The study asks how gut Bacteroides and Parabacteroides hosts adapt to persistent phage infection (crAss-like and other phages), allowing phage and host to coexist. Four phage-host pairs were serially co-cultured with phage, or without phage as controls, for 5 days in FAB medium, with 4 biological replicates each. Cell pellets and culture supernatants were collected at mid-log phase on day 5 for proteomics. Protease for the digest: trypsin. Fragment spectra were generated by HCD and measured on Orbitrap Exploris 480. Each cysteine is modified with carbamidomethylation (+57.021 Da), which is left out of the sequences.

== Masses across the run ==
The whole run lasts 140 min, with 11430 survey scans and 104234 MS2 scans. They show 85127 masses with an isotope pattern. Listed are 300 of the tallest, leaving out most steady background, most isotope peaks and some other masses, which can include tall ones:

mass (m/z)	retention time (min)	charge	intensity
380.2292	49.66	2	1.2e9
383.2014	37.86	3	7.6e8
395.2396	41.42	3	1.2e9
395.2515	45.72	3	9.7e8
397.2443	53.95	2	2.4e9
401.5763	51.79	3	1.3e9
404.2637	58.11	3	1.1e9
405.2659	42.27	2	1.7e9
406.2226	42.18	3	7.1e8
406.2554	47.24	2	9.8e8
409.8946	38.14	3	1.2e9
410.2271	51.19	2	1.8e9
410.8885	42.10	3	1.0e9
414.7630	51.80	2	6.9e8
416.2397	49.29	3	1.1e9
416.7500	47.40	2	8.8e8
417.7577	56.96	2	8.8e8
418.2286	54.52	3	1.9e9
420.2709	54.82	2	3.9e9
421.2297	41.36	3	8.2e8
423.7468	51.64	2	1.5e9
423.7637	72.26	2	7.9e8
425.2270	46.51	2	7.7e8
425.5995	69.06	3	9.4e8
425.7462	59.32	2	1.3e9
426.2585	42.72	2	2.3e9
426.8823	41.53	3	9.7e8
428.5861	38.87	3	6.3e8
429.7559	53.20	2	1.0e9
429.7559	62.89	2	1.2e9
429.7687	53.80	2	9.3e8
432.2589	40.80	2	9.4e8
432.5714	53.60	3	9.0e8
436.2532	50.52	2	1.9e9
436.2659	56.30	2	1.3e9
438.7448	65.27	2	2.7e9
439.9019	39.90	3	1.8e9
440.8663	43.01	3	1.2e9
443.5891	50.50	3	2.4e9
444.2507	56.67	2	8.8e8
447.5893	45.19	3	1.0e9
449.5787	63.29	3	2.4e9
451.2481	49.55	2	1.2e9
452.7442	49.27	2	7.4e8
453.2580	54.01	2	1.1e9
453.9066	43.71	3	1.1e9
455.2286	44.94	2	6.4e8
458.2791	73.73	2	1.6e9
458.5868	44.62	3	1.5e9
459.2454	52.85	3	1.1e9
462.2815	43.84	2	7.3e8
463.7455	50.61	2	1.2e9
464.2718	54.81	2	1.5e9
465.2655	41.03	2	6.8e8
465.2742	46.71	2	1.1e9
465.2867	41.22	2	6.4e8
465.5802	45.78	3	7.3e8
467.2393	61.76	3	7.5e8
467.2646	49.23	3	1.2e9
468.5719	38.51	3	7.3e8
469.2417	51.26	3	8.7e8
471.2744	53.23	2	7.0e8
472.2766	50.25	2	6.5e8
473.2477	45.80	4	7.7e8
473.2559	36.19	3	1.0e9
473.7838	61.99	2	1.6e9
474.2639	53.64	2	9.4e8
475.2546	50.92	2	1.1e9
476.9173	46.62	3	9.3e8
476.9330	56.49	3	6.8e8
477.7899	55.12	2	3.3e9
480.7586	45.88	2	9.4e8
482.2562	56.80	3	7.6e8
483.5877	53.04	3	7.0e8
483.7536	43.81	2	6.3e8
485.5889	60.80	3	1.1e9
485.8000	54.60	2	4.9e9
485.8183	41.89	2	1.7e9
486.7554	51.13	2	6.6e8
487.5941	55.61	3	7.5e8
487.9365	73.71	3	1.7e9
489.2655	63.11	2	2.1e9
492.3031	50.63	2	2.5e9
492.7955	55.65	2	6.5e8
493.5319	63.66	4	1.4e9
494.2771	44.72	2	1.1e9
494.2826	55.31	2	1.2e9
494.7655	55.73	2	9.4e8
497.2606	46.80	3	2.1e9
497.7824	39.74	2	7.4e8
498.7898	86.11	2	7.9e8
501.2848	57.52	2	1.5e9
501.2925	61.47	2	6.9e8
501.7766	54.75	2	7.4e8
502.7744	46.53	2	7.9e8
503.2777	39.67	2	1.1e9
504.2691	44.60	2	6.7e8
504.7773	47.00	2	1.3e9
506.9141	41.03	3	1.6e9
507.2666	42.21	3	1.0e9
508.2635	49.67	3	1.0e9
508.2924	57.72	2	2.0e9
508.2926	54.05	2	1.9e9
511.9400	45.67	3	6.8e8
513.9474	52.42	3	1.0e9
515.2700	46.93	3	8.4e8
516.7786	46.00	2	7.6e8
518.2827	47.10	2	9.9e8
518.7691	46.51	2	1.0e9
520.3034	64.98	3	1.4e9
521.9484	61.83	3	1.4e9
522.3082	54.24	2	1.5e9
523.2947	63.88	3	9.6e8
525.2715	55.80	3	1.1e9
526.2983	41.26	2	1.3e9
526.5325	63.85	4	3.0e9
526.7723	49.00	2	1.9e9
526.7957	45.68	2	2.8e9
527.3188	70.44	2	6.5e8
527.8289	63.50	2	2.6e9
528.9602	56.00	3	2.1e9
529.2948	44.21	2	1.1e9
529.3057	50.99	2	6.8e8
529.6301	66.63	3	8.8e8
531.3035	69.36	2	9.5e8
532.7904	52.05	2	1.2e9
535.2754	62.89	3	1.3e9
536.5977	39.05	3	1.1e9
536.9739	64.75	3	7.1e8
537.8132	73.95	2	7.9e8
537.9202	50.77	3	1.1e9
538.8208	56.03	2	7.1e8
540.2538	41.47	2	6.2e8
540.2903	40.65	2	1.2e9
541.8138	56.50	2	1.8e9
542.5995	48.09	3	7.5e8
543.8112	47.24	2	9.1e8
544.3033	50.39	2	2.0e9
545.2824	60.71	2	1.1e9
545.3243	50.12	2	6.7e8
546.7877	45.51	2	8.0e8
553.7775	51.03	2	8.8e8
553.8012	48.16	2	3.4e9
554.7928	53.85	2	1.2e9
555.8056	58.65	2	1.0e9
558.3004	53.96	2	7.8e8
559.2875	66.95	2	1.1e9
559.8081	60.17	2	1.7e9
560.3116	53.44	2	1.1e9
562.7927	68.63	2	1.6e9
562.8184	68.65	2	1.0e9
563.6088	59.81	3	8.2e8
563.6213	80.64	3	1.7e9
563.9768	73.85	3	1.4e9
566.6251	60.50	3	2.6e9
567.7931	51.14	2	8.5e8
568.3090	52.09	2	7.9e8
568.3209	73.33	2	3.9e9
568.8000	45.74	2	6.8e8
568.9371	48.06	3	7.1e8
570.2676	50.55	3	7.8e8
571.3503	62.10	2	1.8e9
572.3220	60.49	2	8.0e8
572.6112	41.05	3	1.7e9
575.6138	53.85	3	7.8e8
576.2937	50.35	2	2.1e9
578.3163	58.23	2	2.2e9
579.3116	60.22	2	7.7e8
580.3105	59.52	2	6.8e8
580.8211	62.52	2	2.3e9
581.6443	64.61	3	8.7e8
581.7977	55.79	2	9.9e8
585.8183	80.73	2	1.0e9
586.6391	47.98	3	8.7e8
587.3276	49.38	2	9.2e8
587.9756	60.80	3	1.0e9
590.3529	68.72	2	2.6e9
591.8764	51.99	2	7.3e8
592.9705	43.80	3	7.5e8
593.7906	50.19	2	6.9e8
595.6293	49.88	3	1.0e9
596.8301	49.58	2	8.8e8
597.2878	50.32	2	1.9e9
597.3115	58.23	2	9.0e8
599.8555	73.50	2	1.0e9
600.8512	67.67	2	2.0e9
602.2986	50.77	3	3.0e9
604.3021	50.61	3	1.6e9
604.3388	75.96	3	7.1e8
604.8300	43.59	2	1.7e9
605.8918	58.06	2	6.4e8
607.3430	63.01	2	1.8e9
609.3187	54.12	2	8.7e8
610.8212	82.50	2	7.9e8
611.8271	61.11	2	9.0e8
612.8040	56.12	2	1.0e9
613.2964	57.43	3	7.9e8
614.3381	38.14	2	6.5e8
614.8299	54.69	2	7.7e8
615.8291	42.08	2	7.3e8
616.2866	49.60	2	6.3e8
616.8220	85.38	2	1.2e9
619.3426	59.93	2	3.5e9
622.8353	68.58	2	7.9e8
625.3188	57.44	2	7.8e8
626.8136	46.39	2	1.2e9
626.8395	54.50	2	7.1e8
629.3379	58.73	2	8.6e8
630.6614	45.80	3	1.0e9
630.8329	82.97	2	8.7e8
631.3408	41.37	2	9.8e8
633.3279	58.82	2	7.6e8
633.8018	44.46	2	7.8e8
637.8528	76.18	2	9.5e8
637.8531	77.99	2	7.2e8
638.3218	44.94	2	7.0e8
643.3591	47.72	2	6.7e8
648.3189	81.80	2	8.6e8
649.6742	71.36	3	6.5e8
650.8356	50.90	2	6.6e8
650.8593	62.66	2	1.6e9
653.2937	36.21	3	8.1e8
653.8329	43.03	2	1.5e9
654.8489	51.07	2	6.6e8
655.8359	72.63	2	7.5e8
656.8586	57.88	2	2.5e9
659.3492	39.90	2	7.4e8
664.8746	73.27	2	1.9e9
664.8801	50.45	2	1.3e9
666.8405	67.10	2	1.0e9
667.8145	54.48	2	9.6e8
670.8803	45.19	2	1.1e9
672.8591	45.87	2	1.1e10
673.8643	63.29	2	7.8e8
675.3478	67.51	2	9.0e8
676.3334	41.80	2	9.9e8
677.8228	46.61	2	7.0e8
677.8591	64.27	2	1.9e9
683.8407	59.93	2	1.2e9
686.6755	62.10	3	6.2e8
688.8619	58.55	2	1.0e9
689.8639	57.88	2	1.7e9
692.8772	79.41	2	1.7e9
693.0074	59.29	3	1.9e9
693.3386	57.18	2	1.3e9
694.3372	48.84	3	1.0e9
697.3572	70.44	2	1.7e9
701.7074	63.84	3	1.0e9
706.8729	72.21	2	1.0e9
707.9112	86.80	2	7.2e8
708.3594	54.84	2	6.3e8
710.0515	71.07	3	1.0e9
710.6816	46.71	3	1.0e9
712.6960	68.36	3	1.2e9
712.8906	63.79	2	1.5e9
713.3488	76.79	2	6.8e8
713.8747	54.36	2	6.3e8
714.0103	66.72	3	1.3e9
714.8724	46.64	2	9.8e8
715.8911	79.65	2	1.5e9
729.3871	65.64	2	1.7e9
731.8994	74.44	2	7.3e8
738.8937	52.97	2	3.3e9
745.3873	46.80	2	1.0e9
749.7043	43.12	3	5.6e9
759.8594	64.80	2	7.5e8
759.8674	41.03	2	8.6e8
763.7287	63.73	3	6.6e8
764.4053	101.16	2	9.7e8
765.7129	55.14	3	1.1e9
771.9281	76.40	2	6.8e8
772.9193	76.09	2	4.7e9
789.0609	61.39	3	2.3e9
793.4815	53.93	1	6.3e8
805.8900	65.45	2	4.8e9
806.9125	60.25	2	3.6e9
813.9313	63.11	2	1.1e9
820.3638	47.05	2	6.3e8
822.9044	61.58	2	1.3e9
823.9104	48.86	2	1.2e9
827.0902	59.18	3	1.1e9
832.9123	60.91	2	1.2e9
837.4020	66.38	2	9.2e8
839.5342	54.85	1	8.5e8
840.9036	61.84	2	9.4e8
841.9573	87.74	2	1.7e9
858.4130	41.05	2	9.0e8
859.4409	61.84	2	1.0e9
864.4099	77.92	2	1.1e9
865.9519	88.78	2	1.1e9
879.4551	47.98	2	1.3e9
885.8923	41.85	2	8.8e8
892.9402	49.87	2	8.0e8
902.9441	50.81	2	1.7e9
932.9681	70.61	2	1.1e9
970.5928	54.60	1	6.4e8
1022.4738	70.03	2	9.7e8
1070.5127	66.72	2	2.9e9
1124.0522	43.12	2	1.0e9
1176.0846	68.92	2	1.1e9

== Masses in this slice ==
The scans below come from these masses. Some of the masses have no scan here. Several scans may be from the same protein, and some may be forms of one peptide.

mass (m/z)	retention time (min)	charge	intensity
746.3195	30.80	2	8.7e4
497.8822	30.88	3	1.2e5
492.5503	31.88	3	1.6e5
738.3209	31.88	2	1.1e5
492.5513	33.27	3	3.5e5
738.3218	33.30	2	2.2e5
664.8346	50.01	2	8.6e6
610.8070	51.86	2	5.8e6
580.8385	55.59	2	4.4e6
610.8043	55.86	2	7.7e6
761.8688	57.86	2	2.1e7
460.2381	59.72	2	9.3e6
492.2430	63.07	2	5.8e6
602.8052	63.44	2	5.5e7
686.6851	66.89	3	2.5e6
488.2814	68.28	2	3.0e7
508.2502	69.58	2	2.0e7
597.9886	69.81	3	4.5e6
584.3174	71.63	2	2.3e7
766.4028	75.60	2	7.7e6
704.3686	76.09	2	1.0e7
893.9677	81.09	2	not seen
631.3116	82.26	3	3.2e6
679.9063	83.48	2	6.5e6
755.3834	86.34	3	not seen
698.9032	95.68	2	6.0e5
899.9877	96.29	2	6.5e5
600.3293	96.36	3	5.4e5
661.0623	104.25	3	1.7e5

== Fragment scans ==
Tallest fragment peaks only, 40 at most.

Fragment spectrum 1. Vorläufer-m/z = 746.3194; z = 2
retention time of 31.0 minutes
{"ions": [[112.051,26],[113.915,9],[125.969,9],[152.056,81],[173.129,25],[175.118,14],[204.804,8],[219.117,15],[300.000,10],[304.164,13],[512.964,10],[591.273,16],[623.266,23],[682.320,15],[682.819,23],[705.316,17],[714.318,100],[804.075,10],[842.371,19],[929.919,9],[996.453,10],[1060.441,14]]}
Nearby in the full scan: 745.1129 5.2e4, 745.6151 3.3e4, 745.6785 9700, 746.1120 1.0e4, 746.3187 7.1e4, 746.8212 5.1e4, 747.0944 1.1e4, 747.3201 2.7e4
Fragment assignments:
ion	m/z
y1	175.118
a2	219.117
y2	304.164
y5	591.273
y11++	623.266
y6	705.316
prec-CH4SO++	714.318
y7	842.371
y9-CH4SO	996.453
y9	1060.441
Possible peptides:
#1 M[Oxidation]VGQAM[Oxidation]HNASEER 0.99

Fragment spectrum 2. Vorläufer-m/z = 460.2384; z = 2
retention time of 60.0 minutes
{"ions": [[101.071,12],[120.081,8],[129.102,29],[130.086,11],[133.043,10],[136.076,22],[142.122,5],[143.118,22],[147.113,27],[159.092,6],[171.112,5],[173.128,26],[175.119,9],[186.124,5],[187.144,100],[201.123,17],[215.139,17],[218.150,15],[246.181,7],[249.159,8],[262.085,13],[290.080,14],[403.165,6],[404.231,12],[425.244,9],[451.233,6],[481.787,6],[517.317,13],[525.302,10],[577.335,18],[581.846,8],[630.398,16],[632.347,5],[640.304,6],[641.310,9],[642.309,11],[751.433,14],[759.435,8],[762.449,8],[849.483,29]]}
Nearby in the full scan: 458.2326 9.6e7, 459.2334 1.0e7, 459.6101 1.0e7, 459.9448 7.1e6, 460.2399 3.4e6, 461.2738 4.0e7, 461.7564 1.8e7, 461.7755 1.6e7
Fragment assignments:
ion	m/z
y1-H2O	129.102
y1-NH3	130.086
a1	133.043
y1	147.113
immonium W	159.092
y2-NH3	201.123
y2	218.150
a2	262.085
b2	290.080
b3	403.165
y3	404.231
prec-H2O++	451.233
y4	517.317
y5	630.398
y6	759.435
Possible peptides:
#1 CEILWAK 0.99

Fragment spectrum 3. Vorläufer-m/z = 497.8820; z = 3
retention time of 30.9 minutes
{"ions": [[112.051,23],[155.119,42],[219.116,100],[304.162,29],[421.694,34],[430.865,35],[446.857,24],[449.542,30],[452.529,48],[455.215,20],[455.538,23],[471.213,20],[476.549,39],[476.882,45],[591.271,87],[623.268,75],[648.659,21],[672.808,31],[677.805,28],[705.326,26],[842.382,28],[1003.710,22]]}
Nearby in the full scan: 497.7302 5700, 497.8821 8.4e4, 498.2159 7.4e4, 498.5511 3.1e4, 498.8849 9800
Same neutral mass as scan 1, in a different charge state and at about the same time. Shared peaks include scan 1's y2, y5, y6, y7 and y11++.
Fragment assignments:
ion	m/z
a2	219.116
y2	304.162
y7++	421.694
y5	591.271
y11++	623.268
y12++	672.808
y6	705.326
y7	842.382
Possible peptides:
#1 M[Oxidation]VGQAM[Oxidation]HNASEER 0.99

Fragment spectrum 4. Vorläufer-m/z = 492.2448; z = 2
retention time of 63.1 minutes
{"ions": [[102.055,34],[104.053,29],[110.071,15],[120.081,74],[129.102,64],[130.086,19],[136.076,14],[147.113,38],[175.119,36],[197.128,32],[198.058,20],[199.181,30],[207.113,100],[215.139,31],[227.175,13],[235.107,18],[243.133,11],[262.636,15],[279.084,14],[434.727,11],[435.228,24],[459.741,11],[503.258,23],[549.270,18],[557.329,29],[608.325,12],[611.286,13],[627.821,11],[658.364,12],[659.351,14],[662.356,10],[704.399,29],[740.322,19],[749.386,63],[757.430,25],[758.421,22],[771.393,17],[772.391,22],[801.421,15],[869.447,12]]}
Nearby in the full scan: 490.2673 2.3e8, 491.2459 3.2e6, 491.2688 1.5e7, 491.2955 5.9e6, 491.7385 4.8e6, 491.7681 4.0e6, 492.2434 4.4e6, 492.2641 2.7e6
Fragment assignments:
ion	m/z
immonium E	102.055
immonium F	120.081
y1-H2O	129.102
y1-NH3	130.086
y1	147.113
a2	207.113
b2	235.107
b4	435.228
y4	549.270
y5	662.356
y6	749.386
Possible peptides:
#1 SFSIECLK 0.99

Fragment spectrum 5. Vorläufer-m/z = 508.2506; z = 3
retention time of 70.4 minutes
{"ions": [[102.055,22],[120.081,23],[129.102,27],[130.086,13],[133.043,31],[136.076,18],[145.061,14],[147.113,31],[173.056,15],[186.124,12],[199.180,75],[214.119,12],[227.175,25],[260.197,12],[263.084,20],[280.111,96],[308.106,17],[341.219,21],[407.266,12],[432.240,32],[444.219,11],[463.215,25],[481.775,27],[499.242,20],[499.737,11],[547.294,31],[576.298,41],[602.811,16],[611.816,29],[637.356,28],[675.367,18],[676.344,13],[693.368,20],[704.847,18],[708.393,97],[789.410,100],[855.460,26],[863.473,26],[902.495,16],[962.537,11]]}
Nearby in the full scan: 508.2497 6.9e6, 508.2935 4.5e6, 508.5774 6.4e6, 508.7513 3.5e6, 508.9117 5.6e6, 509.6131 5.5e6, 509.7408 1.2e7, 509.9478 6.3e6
Fragment assignments:
ion	m/z
immonium E	102.055
immonium F	120.081
y7++	432.240
y8++	481.775
y9++	547.294
y10-H2O++	602.811
y10++	611.816
y11++	676.344
y5	693.368
y12++	704.847
y7	863.473
y8	962.537
Possible peptides:
#1 NGEEMVGLFKENR 0.99
Likely interfering peptide: IINVLGSDGK/2 at m/z 508.29, with y1 147.113, b2 227.175, b3 341.219, y5 463.215, y6 576.298, y7 675.367, y8 789.410, y9 902.495

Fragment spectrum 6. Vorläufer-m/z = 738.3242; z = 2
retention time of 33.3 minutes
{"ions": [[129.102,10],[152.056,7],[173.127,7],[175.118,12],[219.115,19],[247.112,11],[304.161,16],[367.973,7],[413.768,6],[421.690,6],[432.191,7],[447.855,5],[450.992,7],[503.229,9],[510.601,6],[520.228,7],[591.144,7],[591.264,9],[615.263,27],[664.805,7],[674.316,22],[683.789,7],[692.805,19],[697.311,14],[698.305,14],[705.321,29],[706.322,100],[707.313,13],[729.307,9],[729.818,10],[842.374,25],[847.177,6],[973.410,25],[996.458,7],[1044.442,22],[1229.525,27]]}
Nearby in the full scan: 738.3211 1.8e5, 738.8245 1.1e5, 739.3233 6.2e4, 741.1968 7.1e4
Against scan 3, this peptide measures about 15.99 Da lighter. Shared peaks include that scan's y2, y5, y6, y7 and y7++. Moved by the same mass, divided by the ion's charge: that scan's y11++ to 615.263, y12++ to 664.805.
Fragment assignments:
ion	m/z
y1	175.118
a2	219.115
b2	247.112
y2	304.161
y7++	421.690
b4	432.191
b5	503.229
y4	520.228
y5	591.264
y11++	615.263
y12++	664.805
y6	705.321
prec-CH4SO++	706.322
prec-H2O++	729.307
prec-NH3++	729.818
y7	842.374
y8	973.410
y9	1044.442
y11	1229.525
Possible peptides:
#1 M[Oxidation]VGQAMHNASEER 0.99

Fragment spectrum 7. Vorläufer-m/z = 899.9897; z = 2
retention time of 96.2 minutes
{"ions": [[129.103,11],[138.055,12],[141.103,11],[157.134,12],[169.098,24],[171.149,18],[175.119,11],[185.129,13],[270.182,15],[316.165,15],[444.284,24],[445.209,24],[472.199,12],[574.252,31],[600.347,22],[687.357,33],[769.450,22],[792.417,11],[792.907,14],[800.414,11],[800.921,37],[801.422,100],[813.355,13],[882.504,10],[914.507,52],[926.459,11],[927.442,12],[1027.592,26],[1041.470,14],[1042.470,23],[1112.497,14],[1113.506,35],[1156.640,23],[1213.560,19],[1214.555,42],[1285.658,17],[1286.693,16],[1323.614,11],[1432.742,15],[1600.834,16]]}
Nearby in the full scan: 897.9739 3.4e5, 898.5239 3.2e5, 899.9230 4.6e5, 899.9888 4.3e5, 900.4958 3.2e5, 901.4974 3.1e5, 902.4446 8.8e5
Fragment assignments:
ion	m/z
internal PA-CO	141.103
internal PA	169.098
a2	171.149
y1	175.119
internal PAF	316.165
internal PAFE	445.209
internal PAFEE	574.252
y5	600.347
y14++	800.921
y7	801.422
y8	914.507
y9	1027.592
y10	1156.640
y12	1432.742
y14	1600.834
Possible peptides:
#1 VVPAFEEIINSPINTR 0.99

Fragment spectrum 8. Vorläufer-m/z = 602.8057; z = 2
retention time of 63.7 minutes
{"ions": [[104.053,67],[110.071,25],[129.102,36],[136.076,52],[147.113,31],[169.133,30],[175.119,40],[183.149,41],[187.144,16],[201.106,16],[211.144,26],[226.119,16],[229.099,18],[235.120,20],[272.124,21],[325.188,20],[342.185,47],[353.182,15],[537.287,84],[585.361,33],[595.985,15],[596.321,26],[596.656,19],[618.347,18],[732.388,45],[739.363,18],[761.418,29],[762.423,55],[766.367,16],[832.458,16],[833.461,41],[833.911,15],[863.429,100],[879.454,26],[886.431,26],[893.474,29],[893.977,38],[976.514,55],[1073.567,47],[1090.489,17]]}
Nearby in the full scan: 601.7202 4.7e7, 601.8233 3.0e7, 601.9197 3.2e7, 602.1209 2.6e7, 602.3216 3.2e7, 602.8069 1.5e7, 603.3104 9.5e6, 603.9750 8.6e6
Fragment assignments:
ion	m/z
immonium M	104.053
y1-H2O	129.102
y1	147.113
internal PI-CO	183.149
a2	201.106
internal PI	211.144
b2	229.099
b3	342.185
y10++	537.287
y6	618.347
y7	732.388
b7-H2O	739.363
y8	863.429
y9	976.514
y10	1073.567
Possible peptides:
#1 MPIMNGLEATK 0.99

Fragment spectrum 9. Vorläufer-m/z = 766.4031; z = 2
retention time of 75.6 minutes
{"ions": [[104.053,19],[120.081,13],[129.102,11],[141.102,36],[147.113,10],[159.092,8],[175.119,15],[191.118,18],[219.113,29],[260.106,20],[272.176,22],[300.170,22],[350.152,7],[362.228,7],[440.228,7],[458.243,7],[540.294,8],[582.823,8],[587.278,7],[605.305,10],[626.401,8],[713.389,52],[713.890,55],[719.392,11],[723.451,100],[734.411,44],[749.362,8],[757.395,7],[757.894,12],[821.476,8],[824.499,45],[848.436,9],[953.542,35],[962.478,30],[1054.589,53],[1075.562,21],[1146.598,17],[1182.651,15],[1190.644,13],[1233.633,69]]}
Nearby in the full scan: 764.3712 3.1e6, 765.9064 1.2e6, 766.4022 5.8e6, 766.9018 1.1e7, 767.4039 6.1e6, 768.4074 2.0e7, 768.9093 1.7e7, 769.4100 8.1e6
Fragment assignments:
ion	m/z
immonium M	104.053
immonium F	120.081
y1	175.119
a2	191.118
b2	219.113
internal MQ	260.106
b3	350.152
y6++	362.228
y10-H2O++	582.823
y5	626.401
y6	723.451
prec-H2O++	757.395
prec-NH3++	757.894
y7	824.499
y8	953.542
y9	1054.589
y10	1182.651
Possible peptides:
#1 AFMQTETPPIQIR 0.99
Likely interfering peptide: IWSALNETEGLTAK/2 at m/z 766.90, with y1 147.113, b2 300.170, b4 458.243, y7 719.392, y8 848.436, y9 962.478, y10 1075.562, y11 1146.598, y12 1233.633

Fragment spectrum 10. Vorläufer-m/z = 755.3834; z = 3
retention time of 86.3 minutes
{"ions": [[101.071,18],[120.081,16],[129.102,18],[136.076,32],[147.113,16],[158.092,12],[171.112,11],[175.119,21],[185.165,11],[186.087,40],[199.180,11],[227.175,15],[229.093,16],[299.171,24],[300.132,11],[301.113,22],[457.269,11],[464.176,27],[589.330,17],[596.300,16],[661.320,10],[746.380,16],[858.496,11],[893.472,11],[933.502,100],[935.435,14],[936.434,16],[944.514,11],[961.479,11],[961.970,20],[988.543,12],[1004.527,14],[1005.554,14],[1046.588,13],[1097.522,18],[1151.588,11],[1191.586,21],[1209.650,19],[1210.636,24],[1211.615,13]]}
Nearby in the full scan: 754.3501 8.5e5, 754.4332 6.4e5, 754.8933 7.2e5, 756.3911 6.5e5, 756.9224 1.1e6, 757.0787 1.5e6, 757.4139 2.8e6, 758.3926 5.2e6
Fragment assignments:
ion	m/z
y1-NH3	158.092
y1	175.119
b9	961.479
b11	1191.586
Possible peptides:
#1 TLTAVDSCLMVIDAAKGVEDR 0.30
#2 IHNHTRGKEHRPFTYEGGK 0.25
#3 something unlisted 0.45

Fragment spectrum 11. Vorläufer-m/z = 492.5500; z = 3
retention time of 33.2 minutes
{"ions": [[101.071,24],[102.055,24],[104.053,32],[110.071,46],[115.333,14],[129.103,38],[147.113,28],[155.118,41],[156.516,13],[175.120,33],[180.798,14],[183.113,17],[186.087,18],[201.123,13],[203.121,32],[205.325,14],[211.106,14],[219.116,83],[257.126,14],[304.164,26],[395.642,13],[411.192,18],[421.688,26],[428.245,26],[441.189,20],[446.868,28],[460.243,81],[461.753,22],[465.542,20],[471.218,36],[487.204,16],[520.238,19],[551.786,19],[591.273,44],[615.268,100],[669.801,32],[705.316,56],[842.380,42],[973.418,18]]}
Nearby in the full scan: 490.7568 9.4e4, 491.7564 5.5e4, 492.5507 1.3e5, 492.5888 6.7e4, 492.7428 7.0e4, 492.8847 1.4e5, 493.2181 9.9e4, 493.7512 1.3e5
Same neutral mass as scan 6, in a different charge state and at about the same time. Recurring here: scan 6's y2, y4, y5, y6, y7, y7++, y8 and y11++.
Fragment assignments:
ion	m/z
immonium Q	101.071
immonium E	102.055
immonium M	104.053
immonium H	110.071
y1	175.120
b2-CH4SO	183.113
internal GQ	186.087
a2	219.116
internal GQA	257.126
y2	304.164
y7++	421.688
prec-CH4SO+++	471.218
y8++	487.204
y4	520.238
y5	591.273
y11++	615.268
y6	705.316
y7	842.380
y8	973.418
Possible peptides:
#1 M[Oxidation]VGQAMHNASEER 0.99

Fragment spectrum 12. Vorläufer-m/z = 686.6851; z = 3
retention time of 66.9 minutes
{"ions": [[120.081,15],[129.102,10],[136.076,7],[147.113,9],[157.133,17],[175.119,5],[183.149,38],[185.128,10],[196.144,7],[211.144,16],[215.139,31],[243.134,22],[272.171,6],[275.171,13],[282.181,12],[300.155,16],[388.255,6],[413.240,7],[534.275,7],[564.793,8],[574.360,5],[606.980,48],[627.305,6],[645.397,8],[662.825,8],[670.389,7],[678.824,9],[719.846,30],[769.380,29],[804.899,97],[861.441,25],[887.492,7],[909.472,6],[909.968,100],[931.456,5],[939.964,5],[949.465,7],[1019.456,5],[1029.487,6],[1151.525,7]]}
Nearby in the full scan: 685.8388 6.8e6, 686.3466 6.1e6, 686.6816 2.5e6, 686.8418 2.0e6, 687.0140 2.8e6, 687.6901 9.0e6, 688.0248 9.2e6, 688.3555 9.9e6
Fragment assignments: no assignments
Possible peptides: unidentified

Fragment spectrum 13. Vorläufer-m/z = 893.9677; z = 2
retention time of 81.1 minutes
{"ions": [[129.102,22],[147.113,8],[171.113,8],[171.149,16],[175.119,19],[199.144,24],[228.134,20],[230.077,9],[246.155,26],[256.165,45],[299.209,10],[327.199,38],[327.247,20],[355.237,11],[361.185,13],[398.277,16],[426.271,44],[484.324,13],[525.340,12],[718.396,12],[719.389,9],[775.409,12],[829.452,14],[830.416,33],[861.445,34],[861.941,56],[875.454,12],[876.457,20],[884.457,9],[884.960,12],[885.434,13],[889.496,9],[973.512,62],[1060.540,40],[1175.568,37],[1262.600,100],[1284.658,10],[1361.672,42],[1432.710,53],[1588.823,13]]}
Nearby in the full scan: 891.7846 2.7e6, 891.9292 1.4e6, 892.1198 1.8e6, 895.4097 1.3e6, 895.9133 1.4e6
Fragment assignments:
ion	m/z
internal VA	171.113
a2	171.149
y1	175.119
b2	199.144
internal GVA	228.134
y2	246.155
b3	256.165
b4	355.237
y3	361.185
a5	398.277
b5	426.271
b6	525.340
y6	718.396
y7	775.409
y8	876.457
prec-H2O++	884.960
y9	973.512
y10	1060.540
y11	1175.568
y12	1262.600
y13	1361.672
y14	1432.710
Possible peptides:
#1 VVGVAVSDSPTGPFIDAR 0.99

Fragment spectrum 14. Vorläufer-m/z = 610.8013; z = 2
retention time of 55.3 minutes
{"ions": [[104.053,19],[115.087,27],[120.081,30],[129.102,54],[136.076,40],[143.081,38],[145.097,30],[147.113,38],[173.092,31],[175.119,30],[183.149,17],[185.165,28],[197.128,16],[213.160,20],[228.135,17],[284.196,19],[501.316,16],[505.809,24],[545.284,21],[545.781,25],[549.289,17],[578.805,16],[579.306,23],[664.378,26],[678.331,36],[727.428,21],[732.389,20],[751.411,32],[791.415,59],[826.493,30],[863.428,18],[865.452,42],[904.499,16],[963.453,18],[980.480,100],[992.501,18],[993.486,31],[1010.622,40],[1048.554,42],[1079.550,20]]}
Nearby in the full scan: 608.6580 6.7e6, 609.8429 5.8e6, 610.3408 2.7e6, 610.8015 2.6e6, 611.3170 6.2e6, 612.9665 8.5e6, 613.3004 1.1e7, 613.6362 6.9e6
Compared with scan 8, the neutral mass is about 15.99 Da heavier. Shared peaks include that scan's y1 and y7. Moved by the same mass, divided by the ion's charge: that scan's y9 to 992.501, y10++ to 545.284.
Fragment assignments:
ion	m/z
immonium M	104.053
y1-H2O	129.102
y1	147.113
y10++	545.284
y10++ isotope	545.781
prec-CH4SO++	578.805
y7	732.389
y9	992.501
Possible peptides:
#1 MPIM[Oxidation]NGLEATK 0.85
#2 something unlisted 0.15
Likely interfering peptide: AAVDNSYNVLR/2 at m/z 611.31, with b2 143.081, y1 175.119, y4 501.316, y5 664.378, y6 751.411, y7 865.452, y8 980.480, y9 1079.550

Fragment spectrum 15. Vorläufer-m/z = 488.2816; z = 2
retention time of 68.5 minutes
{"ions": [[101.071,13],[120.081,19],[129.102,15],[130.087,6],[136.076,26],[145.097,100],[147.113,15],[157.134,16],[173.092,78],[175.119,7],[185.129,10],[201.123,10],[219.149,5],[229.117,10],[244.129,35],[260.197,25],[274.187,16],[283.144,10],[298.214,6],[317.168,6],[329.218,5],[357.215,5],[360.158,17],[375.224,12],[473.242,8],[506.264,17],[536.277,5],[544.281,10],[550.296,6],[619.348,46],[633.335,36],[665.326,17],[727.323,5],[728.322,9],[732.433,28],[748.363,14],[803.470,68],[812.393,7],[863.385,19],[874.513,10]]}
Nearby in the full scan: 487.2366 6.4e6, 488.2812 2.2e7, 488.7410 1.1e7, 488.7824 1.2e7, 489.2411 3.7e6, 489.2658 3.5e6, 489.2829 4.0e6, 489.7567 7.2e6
Fragment assignments:
ion	m/z
y1-H2O	129.102
y1-NH3	130.087
a2	145.097
y1	147.113
internal AI-CO	157.134
b2	173.092
internal AI	185.129
internal DI-CO	201.123
internal DI	229.117
b3	244.129
y2	260.197
internal AIL	298.214
a4	329.218
b4	357.215
internal LMD	360.158
y3	375.224
internal ILMD	473.242
y4	506.264
y5	619.348
y6	732.433
y7	803.470
y8	874.513
Possible peptides:
#1 TAAILMDIK 0.99

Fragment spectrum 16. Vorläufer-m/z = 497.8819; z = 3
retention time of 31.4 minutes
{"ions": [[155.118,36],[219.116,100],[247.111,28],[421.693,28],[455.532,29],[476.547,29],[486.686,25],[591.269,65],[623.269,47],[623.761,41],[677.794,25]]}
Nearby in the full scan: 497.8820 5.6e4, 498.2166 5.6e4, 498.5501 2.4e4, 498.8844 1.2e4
Same precursor as scan 3 and at about the same time. Recurring here: scan 3's y5, y7++ and y11++.
Fragment assignments:
ion	m/z
a2	219.116
b2	247.111
y7++	421.693
prec-CH4SO+++	476.547
y8-NH3++	486.686
y5	591.269
y11++	623.269
Possible peptides:
#1 M[Oxidation]VGQAM[Oxidation]HNASEER 0.90

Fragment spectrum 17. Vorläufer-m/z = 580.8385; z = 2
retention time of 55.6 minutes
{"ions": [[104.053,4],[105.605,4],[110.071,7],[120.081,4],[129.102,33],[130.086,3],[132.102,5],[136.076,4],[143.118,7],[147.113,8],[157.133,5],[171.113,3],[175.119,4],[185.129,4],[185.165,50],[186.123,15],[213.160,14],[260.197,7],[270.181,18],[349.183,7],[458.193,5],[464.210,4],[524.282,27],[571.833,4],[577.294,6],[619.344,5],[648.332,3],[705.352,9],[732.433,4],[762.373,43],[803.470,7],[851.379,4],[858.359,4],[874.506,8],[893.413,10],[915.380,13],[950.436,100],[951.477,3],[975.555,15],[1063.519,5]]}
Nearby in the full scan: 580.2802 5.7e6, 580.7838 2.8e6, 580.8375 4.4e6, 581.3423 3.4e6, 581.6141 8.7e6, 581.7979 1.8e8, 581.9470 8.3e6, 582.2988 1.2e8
Relative to scan 15, the neutral mass is about 185.11 Da heavier. Shared peaks include that scan's y1, y2, y5, y6, y7 and y8.
Fragment assignments:
ion	m/z
immonium M	104.053
y1-H2O	129.102
y1-NH3	130.086
y1	147.113
b2	186.123
y2	260.197
prec-H2O++	571.833
y5	619.344
y6	732.433
y7	803.470
y8	874.506
y9	975.555
Possible peptides:
#1 GKTAAILMDIK 0.99
Likely interfering peptide: VIGMGGALDSSR/2 at m/z 581.80, with y1 175.119, b2 213.160, b3 270.181, y3 349.183, y4 464.210, y5 577.294, y6 648.332, y7 705.352, y8 762.373, y9 893.413, y10 950.436, y11 1063.519

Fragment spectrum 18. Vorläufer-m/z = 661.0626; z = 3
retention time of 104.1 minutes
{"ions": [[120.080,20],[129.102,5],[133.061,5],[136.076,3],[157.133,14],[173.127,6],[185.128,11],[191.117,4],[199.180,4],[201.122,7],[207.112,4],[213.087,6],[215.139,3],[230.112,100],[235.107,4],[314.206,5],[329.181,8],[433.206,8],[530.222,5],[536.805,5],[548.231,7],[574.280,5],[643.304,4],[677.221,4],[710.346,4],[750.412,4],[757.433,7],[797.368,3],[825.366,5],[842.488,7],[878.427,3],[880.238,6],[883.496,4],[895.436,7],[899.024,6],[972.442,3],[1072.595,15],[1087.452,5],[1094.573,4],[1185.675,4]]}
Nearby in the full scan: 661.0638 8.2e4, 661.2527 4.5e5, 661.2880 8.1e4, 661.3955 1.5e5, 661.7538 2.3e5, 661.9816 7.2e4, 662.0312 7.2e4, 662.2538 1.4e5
Fragment assignments:
ion	m/z
a2	157.133
b2	185.128
internal ITN	329.181
y9++	536.805
y13++	757.433
y15++	842.488
y16++	899.024
y9	1072.595
y10	1185.675
Possible peptides:
#1 AILGITNLLPEDKTTLLR 0.90

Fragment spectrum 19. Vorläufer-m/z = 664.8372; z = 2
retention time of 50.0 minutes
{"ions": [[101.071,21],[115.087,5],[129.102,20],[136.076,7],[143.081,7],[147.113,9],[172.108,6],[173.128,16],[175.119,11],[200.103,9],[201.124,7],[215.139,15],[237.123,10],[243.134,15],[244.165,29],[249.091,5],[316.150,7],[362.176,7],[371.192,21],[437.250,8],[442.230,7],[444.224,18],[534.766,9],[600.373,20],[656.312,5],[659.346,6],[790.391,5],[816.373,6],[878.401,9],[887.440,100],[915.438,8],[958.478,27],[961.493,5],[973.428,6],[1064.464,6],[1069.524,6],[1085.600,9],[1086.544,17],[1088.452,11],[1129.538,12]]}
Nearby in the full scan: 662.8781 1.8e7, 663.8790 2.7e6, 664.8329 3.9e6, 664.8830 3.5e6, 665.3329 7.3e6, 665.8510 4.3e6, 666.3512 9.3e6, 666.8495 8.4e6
Fragment assignments:
ion	m/z
immonium Q	101.071
internal QA-CO	172.108
y1	175.119
internal QA	200.103
a2	215.139
b2	243.134
b3	371.192
b4	442.230
y7++	444.224
y9-H2O++	534.766
y5	659.346
y6	790.391
y7	887.440
y8	958.478
y9	1086.544
Possible peptides:
#1 LEQAPMNEIQR 0.99

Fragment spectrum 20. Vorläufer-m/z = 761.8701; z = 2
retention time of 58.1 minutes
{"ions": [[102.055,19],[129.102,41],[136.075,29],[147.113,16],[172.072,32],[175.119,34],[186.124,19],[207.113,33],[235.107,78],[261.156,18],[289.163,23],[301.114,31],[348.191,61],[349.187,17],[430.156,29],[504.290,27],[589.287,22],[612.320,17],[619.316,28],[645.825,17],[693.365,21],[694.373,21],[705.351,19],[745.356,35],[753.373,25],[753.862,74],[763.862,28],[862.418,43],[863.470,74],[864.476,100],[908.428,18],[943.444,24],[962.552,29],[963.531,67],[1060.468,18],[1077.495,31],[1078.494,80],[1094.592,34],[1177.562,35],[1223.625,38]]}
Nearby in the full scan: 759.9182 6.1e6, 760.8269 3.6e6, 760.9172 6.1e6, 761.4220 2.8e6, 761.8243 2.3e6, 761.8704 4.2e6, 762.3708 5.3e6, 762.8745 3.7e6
Same neutral mass as scan 5, in a different charge state, but 12 min earlier. Recurring here: scan 5's y5, y7 and y8.
Fragment assignments:
ion	m/z
immonium E	102.055
b2	172.072
y1	175.119
y2	289.163
b3	301.114
b4	430.156
y5	693.365
y7	863.470
y8	962.552
Possible peptides:
#1 NGEEMVGLFKENR 0.99

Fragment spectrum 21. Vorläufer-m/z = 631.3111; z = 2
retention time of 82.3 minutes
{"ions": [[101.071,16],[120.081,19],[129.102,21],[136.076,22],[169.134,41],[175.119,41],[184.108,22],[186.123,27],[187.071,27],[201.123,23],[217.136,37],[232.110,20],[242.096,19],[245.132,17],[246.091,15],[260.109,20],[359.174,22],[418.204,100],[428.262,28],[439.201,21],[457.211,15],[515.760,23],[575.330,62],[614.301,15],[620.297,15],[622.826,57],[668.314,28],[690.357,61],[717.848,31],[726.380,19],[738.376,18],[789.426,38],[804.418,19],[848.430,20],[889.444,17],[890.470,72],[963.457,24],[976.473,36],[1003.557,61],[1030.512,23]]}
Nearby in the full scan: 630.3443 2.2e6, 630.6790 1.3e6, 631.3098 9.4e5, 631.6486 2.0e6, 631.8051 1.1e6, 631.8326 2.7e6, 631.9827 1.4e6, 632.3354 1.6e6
Fragment assignments:
ion	m/z
immonium Q	101.071
immonium F	120.081
y1	175.119
y4	428.262
y5	575.330
y6	690.357
y7	789.426
y8	890.470
y9	1003.557
Possible peptides:
#1 [Gln->pyro-Glu]-QM[Oxidation]LTVDFPVGR 0.90

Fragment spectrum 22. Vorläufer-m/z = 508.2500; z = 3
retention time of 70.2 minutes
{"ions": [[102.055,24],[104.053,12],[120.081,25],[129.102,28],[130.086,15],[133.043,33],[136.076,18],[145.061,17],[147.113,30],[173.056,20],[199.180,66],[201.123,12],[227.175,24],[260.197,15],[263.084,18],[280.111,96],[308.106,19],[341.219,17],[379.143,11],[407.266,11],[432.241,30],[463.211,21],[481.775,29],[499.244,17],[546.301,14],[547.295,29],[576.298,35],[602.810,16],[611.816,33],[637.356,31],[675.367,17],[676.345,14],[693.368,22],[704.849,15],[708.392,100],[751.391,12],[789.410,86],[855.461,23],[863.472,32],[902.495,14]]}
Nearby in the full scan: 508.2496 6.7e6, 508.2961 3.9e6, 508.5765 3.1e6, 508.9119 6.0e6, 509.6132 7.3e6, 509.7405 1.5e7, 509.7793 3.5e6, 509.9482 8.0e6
The same precursor as scan 5 and at about the same time. Shared peaks include scan 5's y5, y7, y7++, y8++, y9++, y10++ and y12++.
Fragment assignments:
ion	m/z
immonium E	102.055
immonium M	104.053
immonium F	120.081
y7++	432.241
y8++	481.775
y4	546.301
y9++	547.295
y10-H2O++	602.810
y10++	611.816
y5	693.368
y12++	704.849
y7	863.472
Possible peptides:
#1 NGEEMVGLFKENR 0.99
Likely interfering peptide: CFATEFLK/2 at m/z 508.25, with y1 147.113, y2 260.197, b2 308.106, b3 379.143, y3 407.266, y5 637.356, y6 708.392, y7 855.461

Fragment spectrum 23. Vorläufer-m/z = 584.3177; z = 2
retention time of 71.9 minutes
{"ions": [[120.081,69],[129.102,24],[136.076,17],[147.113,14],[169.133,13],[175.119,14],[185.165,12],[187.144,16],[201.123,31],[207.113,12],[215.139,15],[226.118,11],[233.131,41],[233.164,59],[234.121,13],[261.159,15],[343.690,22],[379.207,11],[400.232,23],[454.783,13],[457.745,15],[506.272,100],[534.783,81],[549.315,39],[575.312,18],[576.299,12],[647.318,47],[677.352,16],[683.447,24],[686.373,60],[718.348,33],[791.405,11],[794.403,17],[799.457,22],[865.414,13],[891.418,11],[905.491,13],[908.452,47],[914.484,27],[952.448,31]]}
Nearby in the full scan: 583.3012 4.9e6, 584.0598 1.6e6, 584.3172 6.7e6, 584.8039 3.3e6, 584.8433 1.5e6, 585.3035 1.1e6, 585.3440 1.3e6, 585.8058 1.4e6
Fragment assignments: no assignments
Possible peptides: none found

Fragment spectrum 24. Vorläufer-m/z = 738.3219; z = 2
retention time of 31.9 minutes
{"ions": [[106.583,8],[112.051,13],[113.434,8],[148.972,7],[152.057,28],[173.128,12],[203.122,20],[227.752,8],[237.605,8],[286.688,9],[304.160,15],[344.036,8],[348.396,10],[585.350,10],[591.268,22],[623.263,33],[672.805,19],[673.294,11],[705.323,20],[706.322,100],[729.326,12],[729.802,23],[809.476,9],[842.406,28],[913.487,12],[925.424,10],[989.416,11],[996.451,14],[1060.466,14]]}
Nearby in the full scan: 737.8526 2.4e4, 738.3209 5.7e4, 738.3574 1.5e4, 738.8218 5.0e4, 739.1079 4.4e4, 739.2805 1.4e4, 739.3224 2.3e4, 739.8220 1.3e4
The same neutral mass as scan 11, at another charge. A modification may sit on another residue here, which would move the fragments between the two sites. Recurring here: scan 11's y2, y5 and y6.
Fragment assignments:
ion	m/z
a2	203.122
y2	304.160
y5	591.268
y11++	623.263
y12++	672.805
y6	705.323
prec-CH4SO++	706.322
prec-H2O++	729.326
prec-NH3++	729.802
y8	989.416
y9-CH4SO	996.451
y9	1060.466
Possible peptides:
#1 MVGQAM[Oxidation]HNASEER 0.99

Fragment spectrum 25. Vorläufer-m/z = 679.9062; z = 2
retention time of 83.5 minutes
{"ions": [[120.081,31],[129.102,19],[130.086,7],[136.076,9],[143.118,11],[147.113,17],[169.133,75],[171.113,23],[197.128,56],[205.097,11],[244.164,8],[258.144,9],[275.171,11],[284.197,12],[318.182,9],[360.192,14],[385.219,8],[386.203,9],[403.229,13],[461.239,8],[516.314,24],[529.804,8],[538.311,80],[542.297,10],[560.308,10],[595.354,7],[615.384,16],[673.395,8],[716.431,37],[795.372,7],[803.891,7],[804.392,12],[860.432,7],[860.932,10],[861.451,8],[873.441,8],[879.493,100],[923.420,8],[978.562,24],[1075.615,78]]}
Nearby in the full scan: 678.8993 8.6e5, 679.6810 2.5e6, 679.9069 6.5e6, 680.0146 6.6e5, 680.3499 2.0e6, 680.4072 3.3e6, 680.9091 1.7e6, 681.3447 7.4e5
Fragment assignments:
ion	m/z
y1-H2O	129.102
y1-NH3	130.086
immonium Y	136.076
a2	143.118
y1	147.113
internal PV-CO	169.133
b2	171.113
internal PV	197.128
y2-NH3	258.144
y2	275.171
b3	284.197
internal PVY	360.192
y3-H2O	385.219
y3-NH3	386.203
y3	403.229
internal PVYT	461.239
y4	516.314
y9++	538.311
internal PVYTV	560.308
y5	615.384
internal PVYTVI	673.395
y6	716.431
y7	879.493
y8	978.562
y9	1075.615
Possible peptides:
#1 LGLPVYTVIQQK 0.99

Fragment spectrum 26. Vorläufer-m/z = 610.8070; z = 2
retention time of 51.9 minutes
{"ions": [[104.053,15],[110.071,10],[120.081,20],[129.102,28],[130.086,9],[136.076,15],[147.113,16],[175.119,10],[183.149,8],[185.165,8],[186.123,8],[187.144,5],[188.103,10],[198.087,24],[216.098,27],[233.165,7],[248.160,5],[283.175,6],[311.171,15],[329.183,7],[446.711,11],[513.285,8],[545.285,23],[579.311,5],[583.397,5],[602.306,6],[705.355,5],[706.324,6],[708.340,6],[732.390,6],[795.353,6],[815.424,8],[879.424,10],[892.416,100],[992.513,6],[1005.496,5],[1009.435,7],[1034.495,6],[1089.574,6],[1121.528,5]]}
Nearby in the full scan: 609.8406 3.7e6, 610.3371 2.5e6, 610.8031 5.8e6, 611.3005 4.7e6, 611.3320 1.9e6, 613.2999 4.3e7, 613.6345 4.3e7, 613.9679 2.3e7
Same precursor as scan 14, but 3 min earlier. Shared peaks include that scan's y1, y7, y9 and y10++.
Fragment assignments:
ion	m/z
immonium M	104.053
y1-H2O	129.102
y1-NH3	130.086
y1	147.113
y2	248.160
y10-CH4SO++	513.285
y10++	545.285
y7	732.390
y8-CH4SO	815.424
y8	879.424
y9	992.513
y10	1089.574
Possible peptides:
#1 MPIM[Oxidation]NGLEATK 0.99

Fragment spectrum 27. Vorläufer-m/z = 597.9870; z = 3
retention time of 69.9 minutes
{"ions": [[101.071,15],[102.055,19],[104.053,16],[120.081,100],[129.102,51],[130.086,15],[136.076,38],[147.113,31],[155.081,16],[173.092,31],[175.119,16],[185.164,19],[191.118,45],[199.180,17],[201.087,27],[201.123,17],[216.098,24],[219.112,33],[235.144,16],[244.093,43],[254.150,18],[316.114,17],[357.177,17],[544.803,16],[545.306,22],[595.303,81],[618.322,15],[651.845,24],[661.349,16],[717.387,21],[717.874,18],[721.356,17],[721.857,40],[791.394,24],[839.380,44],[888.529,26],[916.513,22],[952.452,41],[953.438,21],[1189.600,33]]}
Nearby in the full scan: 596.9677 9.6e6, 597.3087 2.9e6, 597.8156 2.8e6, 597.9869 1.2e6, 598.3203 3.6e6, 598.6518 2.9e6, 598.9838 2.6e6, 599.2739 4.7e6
Fragment assignments:
ion	m/z
immonium E	102.055
immonium F	120.081
y1	175.119
a2	191.118
b2	219.112
y10++	595.303
y11++	651.845
y10	1189.600
Possible peptides:
#1 AFASLLPSCSNLKEVR 0.90

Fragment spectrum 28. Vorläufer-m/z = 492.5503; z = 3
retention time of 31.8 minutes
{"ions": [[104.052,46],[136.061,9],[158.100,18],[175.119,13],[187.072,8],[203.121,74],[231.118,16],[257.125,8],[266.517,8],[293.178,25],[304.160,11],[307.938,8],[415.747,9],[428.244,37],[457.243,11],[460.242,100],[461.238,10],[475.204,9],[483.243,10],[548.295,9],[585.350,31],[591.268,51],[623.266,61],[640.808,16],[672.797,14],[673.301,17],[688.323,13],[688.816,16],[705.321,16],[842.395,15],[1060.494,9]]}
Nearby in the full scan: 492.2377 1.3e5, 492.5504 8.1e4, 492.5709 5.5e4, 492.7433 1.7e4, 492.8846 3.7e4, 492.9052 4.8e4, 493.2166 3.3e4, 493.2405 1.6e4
Same neutral mass as scan 24, at another charge and at about the same time. Recurring here: that scan's y2, y5, y6, y11++ and y12++.
Fragment assignments:
ion	m/z
immonium M	104.052
y1	175.119
a2	203.121
b2	231.118
internal GQA	257.125
y2	304.160
y5	591.268
y11++	623.266
y12++	672.797
y12++ isotope	673.301
y6	705.321
Possible peptides:
#1 MVGQAM[Oxidation]HNASEER 0.99

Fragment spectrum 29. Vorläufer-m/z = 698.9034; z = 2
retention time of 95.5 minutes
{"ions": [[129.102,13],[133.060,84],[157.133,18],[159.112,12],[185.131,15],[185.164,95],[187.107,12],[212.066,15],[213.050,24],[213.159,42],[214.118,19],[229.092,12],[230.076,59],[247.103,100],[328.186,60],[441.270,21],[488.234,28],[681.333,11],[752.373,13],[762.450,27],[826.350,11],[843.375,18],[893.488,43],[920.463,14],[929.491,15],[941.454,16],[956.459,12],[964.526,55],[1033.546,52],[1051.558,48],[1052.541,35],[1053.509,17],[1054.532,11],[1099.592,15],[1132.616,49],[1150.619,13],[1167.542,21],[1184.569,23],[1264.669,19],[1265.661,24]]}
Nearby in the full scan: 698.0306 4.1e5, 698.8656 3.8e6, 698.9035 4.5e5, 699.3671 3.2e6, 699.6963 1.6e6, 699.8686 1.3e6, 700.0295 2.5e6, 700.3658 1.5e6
Fragment assignments:
ion	m/z
y1-H2O	129.102
a2	157.133
b2	185.131
y4	488.234
y8	929.491
y10	1099.592
Possible peptides:
#1 AILGITNLLPEDK 0.90
Likely interfering peptide: VLDLIAHMASVNN/2 at m/z 698.87, with y1 133.060, b2 213.159, y2 247.103, b3 328.186, b4 441.270, b7 762.450, y8 843.375, b8 893.488, y9 956.459, b9 964.526, b10 1051.558, y11 1184.569, b12 1264.669

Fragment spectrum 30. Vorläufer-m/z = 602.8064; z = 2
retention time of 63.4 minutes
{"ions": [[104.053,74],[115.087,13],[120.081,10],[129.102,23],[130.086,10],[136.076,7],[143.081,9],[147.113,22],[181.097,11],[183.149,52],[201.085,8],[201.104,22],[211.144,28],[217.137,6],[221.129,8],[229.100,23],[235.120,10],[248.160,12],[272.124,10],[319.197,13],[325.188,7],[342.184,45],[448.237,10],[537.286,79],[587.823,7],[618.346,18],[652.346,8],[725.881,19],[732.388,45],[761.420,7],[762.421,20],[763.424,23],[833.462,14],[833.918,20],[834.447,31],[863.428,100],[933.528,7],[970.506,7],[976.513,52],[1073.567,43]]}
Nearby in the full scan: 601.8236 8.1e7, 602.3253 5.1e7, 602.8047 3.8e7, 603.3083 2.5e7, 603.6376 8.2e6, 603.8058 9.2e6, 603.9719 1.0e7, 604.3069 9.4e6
The same precursor as scan 8 and at about the same time. Recurring here: that scan's b3, y1, y6, y7, y8, y9, y10 and y10++.
Fragment assignments:
ion	m/z
immonium M	104.053
y1-H2O	129.102
y1-NH3	130.086
y1	147.113
internal PI-CO	183.149
internal EA	201.085
a2	201.104
internal PI	211.144
b2	229.100
y2	248.160
y3	319.197
b3	342.184
y4	448.237
y10++	537.286
y6	618.346
y7	732.388
y8	863.428
y9	976.513
y10	1073.567
Possible peptides:
#1 MPIMNGLEATK 0.99

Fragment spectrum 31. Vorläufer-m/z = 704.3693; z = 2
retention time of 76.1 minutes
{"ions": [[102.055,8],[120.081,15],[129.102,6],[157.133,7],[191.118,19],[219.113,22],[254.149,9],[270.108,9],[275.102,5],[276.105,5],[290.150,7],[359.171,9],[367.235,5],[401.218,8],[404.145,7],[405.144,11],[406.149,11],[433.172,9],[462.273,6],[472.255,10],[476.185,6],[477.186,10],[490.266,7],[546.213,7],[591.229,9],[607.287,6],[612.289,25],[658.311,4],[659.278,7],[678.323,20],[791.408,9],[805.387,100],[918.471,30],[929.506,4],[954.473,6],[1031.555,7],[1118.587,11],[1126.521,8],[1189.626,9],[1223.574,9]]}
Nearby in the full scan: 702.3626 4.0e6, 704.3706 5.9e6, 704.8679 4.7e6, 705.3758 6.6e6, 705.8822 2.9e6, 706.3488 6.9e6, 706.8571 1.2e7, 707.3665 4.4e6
Fragment assignments:
ion	m/z
immonium F	120.081
y1-H2O	129.102
a2	191.118
b2	219.113
b3	290.150
b4-H2O	359.171
a5	462.273
b5-H2O	472.255
b5	490.266
internal PSCSNL	659.278
y7	805.387
y8	918.471
y9	1031.555
y10	1118.587
y11	1189.626
Possible peptides:
#1 AFASLLPSCSNLK 0.90
Likely interfering peptide: ALPGDYIATMEAR/2 at m/z 704.35, with y5 607.287, y6 678.323, y7 791.408, y8 954.473, y10 1126.521, y11 1223.574

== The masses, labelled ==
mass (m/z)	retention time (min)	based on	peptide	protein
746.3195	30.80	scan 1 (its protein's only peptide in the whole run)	M[Oxidation]VGQAM[Oxidation]HNASEER	Methylated-DNA--protein-cysteine methyltransferase (A0A6N2XCX7) (rests on one peptide)
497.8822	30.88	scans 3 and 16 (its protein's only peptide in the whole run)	M[Oxidation]VGQAM[Oxidation]HNASEER	Methylated-DNA--protein-cysteine methyltransferase (A0A6N2XCX7) (rests on one peptide)
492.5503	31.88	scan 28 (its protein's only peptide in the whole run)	MVGQAM[Oxidation]HNASEER	Methylated-DNA--protein-cysteine methyltransferase (A0A6N2XCX7) (rests on one peptide)
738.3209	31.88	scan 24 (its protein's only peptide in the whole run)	MVGQAM[Oxidation]HNASEER	Methylated-DNA--protein-cysteine methyltransferase (A0A6N2XCX7) (rests on one peptide)
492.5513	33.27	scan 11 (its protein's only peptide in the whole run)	M[Oxidation]VGQAMHNASEER	Methylated-DNA--protein-cysteine methyltransferase (A0A6N2XCX7) (rests on one peptide)
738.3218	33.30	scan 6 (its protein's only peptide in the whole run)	M[Oxidation]VGQAMHNASEER	Methylated-DNA--protein-cysteine methyltransferase (A0A6N2XCX7) (rests on one peptide)
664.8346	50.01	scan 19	LEQAPMNEIQR	Phosphoenolpyruvate carboxykinase (A0A414L6D5)
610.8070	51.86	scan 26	MPIM[Oxidation]NGLEATK	Response regulator (A0AAQ0LK11)
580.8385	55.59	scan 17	GKTAAILMDIK	Response regulator (A0AAQ0LK11)
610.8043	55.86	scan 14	MPIM[Oxidation]NGLEATK	Response regulator (A0AAQ0LK11)
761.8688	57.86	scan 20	NGEEMVGLFKENR	Response regulator (A0AAQ0LK11)
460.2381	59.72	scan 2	CEILWAK	Response regulator (A0AAQ0LK11)
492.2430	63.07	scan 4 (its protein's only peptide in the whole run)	SFSIECLK	Polysaccharide pyruvyl transferase family protein (A0AAQ0RSL0) (rests on one peptide)
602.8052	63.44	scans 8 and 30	MPIMNGLEATK	Response regulator (A0AAQ0LK11)
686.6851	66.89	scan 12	unassigned	-
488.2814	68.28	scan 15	TAAILMDIK	Response regulator (A0AAQ0LK11)
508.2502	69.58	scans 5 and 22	NGEEMVGLFKENR	Response regulator (A0AAQ0LK11)
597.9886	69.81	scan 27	AFASLLPSCSNLKEVR	Phosphoenolpyruvate carboxykinase (A0A414L6D5)
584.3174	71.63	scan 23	unassigned	-
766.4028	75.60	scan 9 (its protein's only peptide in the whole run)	AFMQTETPPIQIR	Putative beta-lactamase-inhibitor-like PepSY-like domain-containing protein (A0A412XRS1) (rests on one peptide)
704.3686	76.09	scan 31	AFASLLPSCSNLK	Phosphoenolpyruvate carboxykinase (A0A414L6D5)
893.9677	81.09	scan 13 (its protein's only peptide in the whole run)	VVGVAVSDSPTGPFIDAR	Arabinoxylan arabinofuranohydrolase (A0A6N2WTP8) (rests on one peptide)
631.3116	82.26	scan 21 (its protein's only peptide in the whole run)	[Gln->pyro-Glu]-QM[Oxidation]LTVDFPVGR	DUF3316 domain-containing protein (A0A6N2X4K1) (rests on one peptide)
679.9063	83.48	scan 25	LGLPVYTVIQQK	uvrD2
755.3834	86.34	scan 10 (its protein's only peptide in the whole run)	TLTAVDSCLMVIDAAKGVEDR (only a guess)	GTP-binding protein (A0A7K0GPH4), if the peptide is right (rests on one peptide)
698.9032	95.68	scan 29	AILGITNLLPEDK	uvrD2
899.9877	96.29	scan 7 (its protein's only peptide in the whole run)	VVPAFEEIINSPINTR	HlyD family secretion protein (A0A6N2W3Q6) (rests on one peptide)
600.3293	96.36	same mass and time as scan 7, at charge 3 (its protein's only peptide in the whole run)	VVPAFEEIINSPINTR	HlyD family secretion protein (A0A6N2W3Q6) (rests on one peptide)
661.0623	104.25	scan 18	AILGITNLLPEDKTTLLR	uvrD2

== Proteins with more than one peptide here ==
- Scans 2, 5, 8, 14, 15, 17, 20, 22, 26 and 30: 5 peptides of Response regulator (DWX27_21275, A0AAQ0LK11, Bacteroides intestinalis). These scans cover residues 35-76 of its 133 residues.
- Scans 18, 25 and 29: 3 peptides of ATP-dependent DNA helicase UvrD2 (uvrD2, A0A6N2U2Z7, Bacteroides intestinalis). These scans cover residues 674-703 of its 739 residues.
- Scans 19, 27 and 31: 3 peptides of Phosphoenolpyruvate carboxykinase (DW712_16505, A0A414L6D5, Bacteroides intestinalis). These scans cover residues 236-246 and 252-267 of its 311 residues.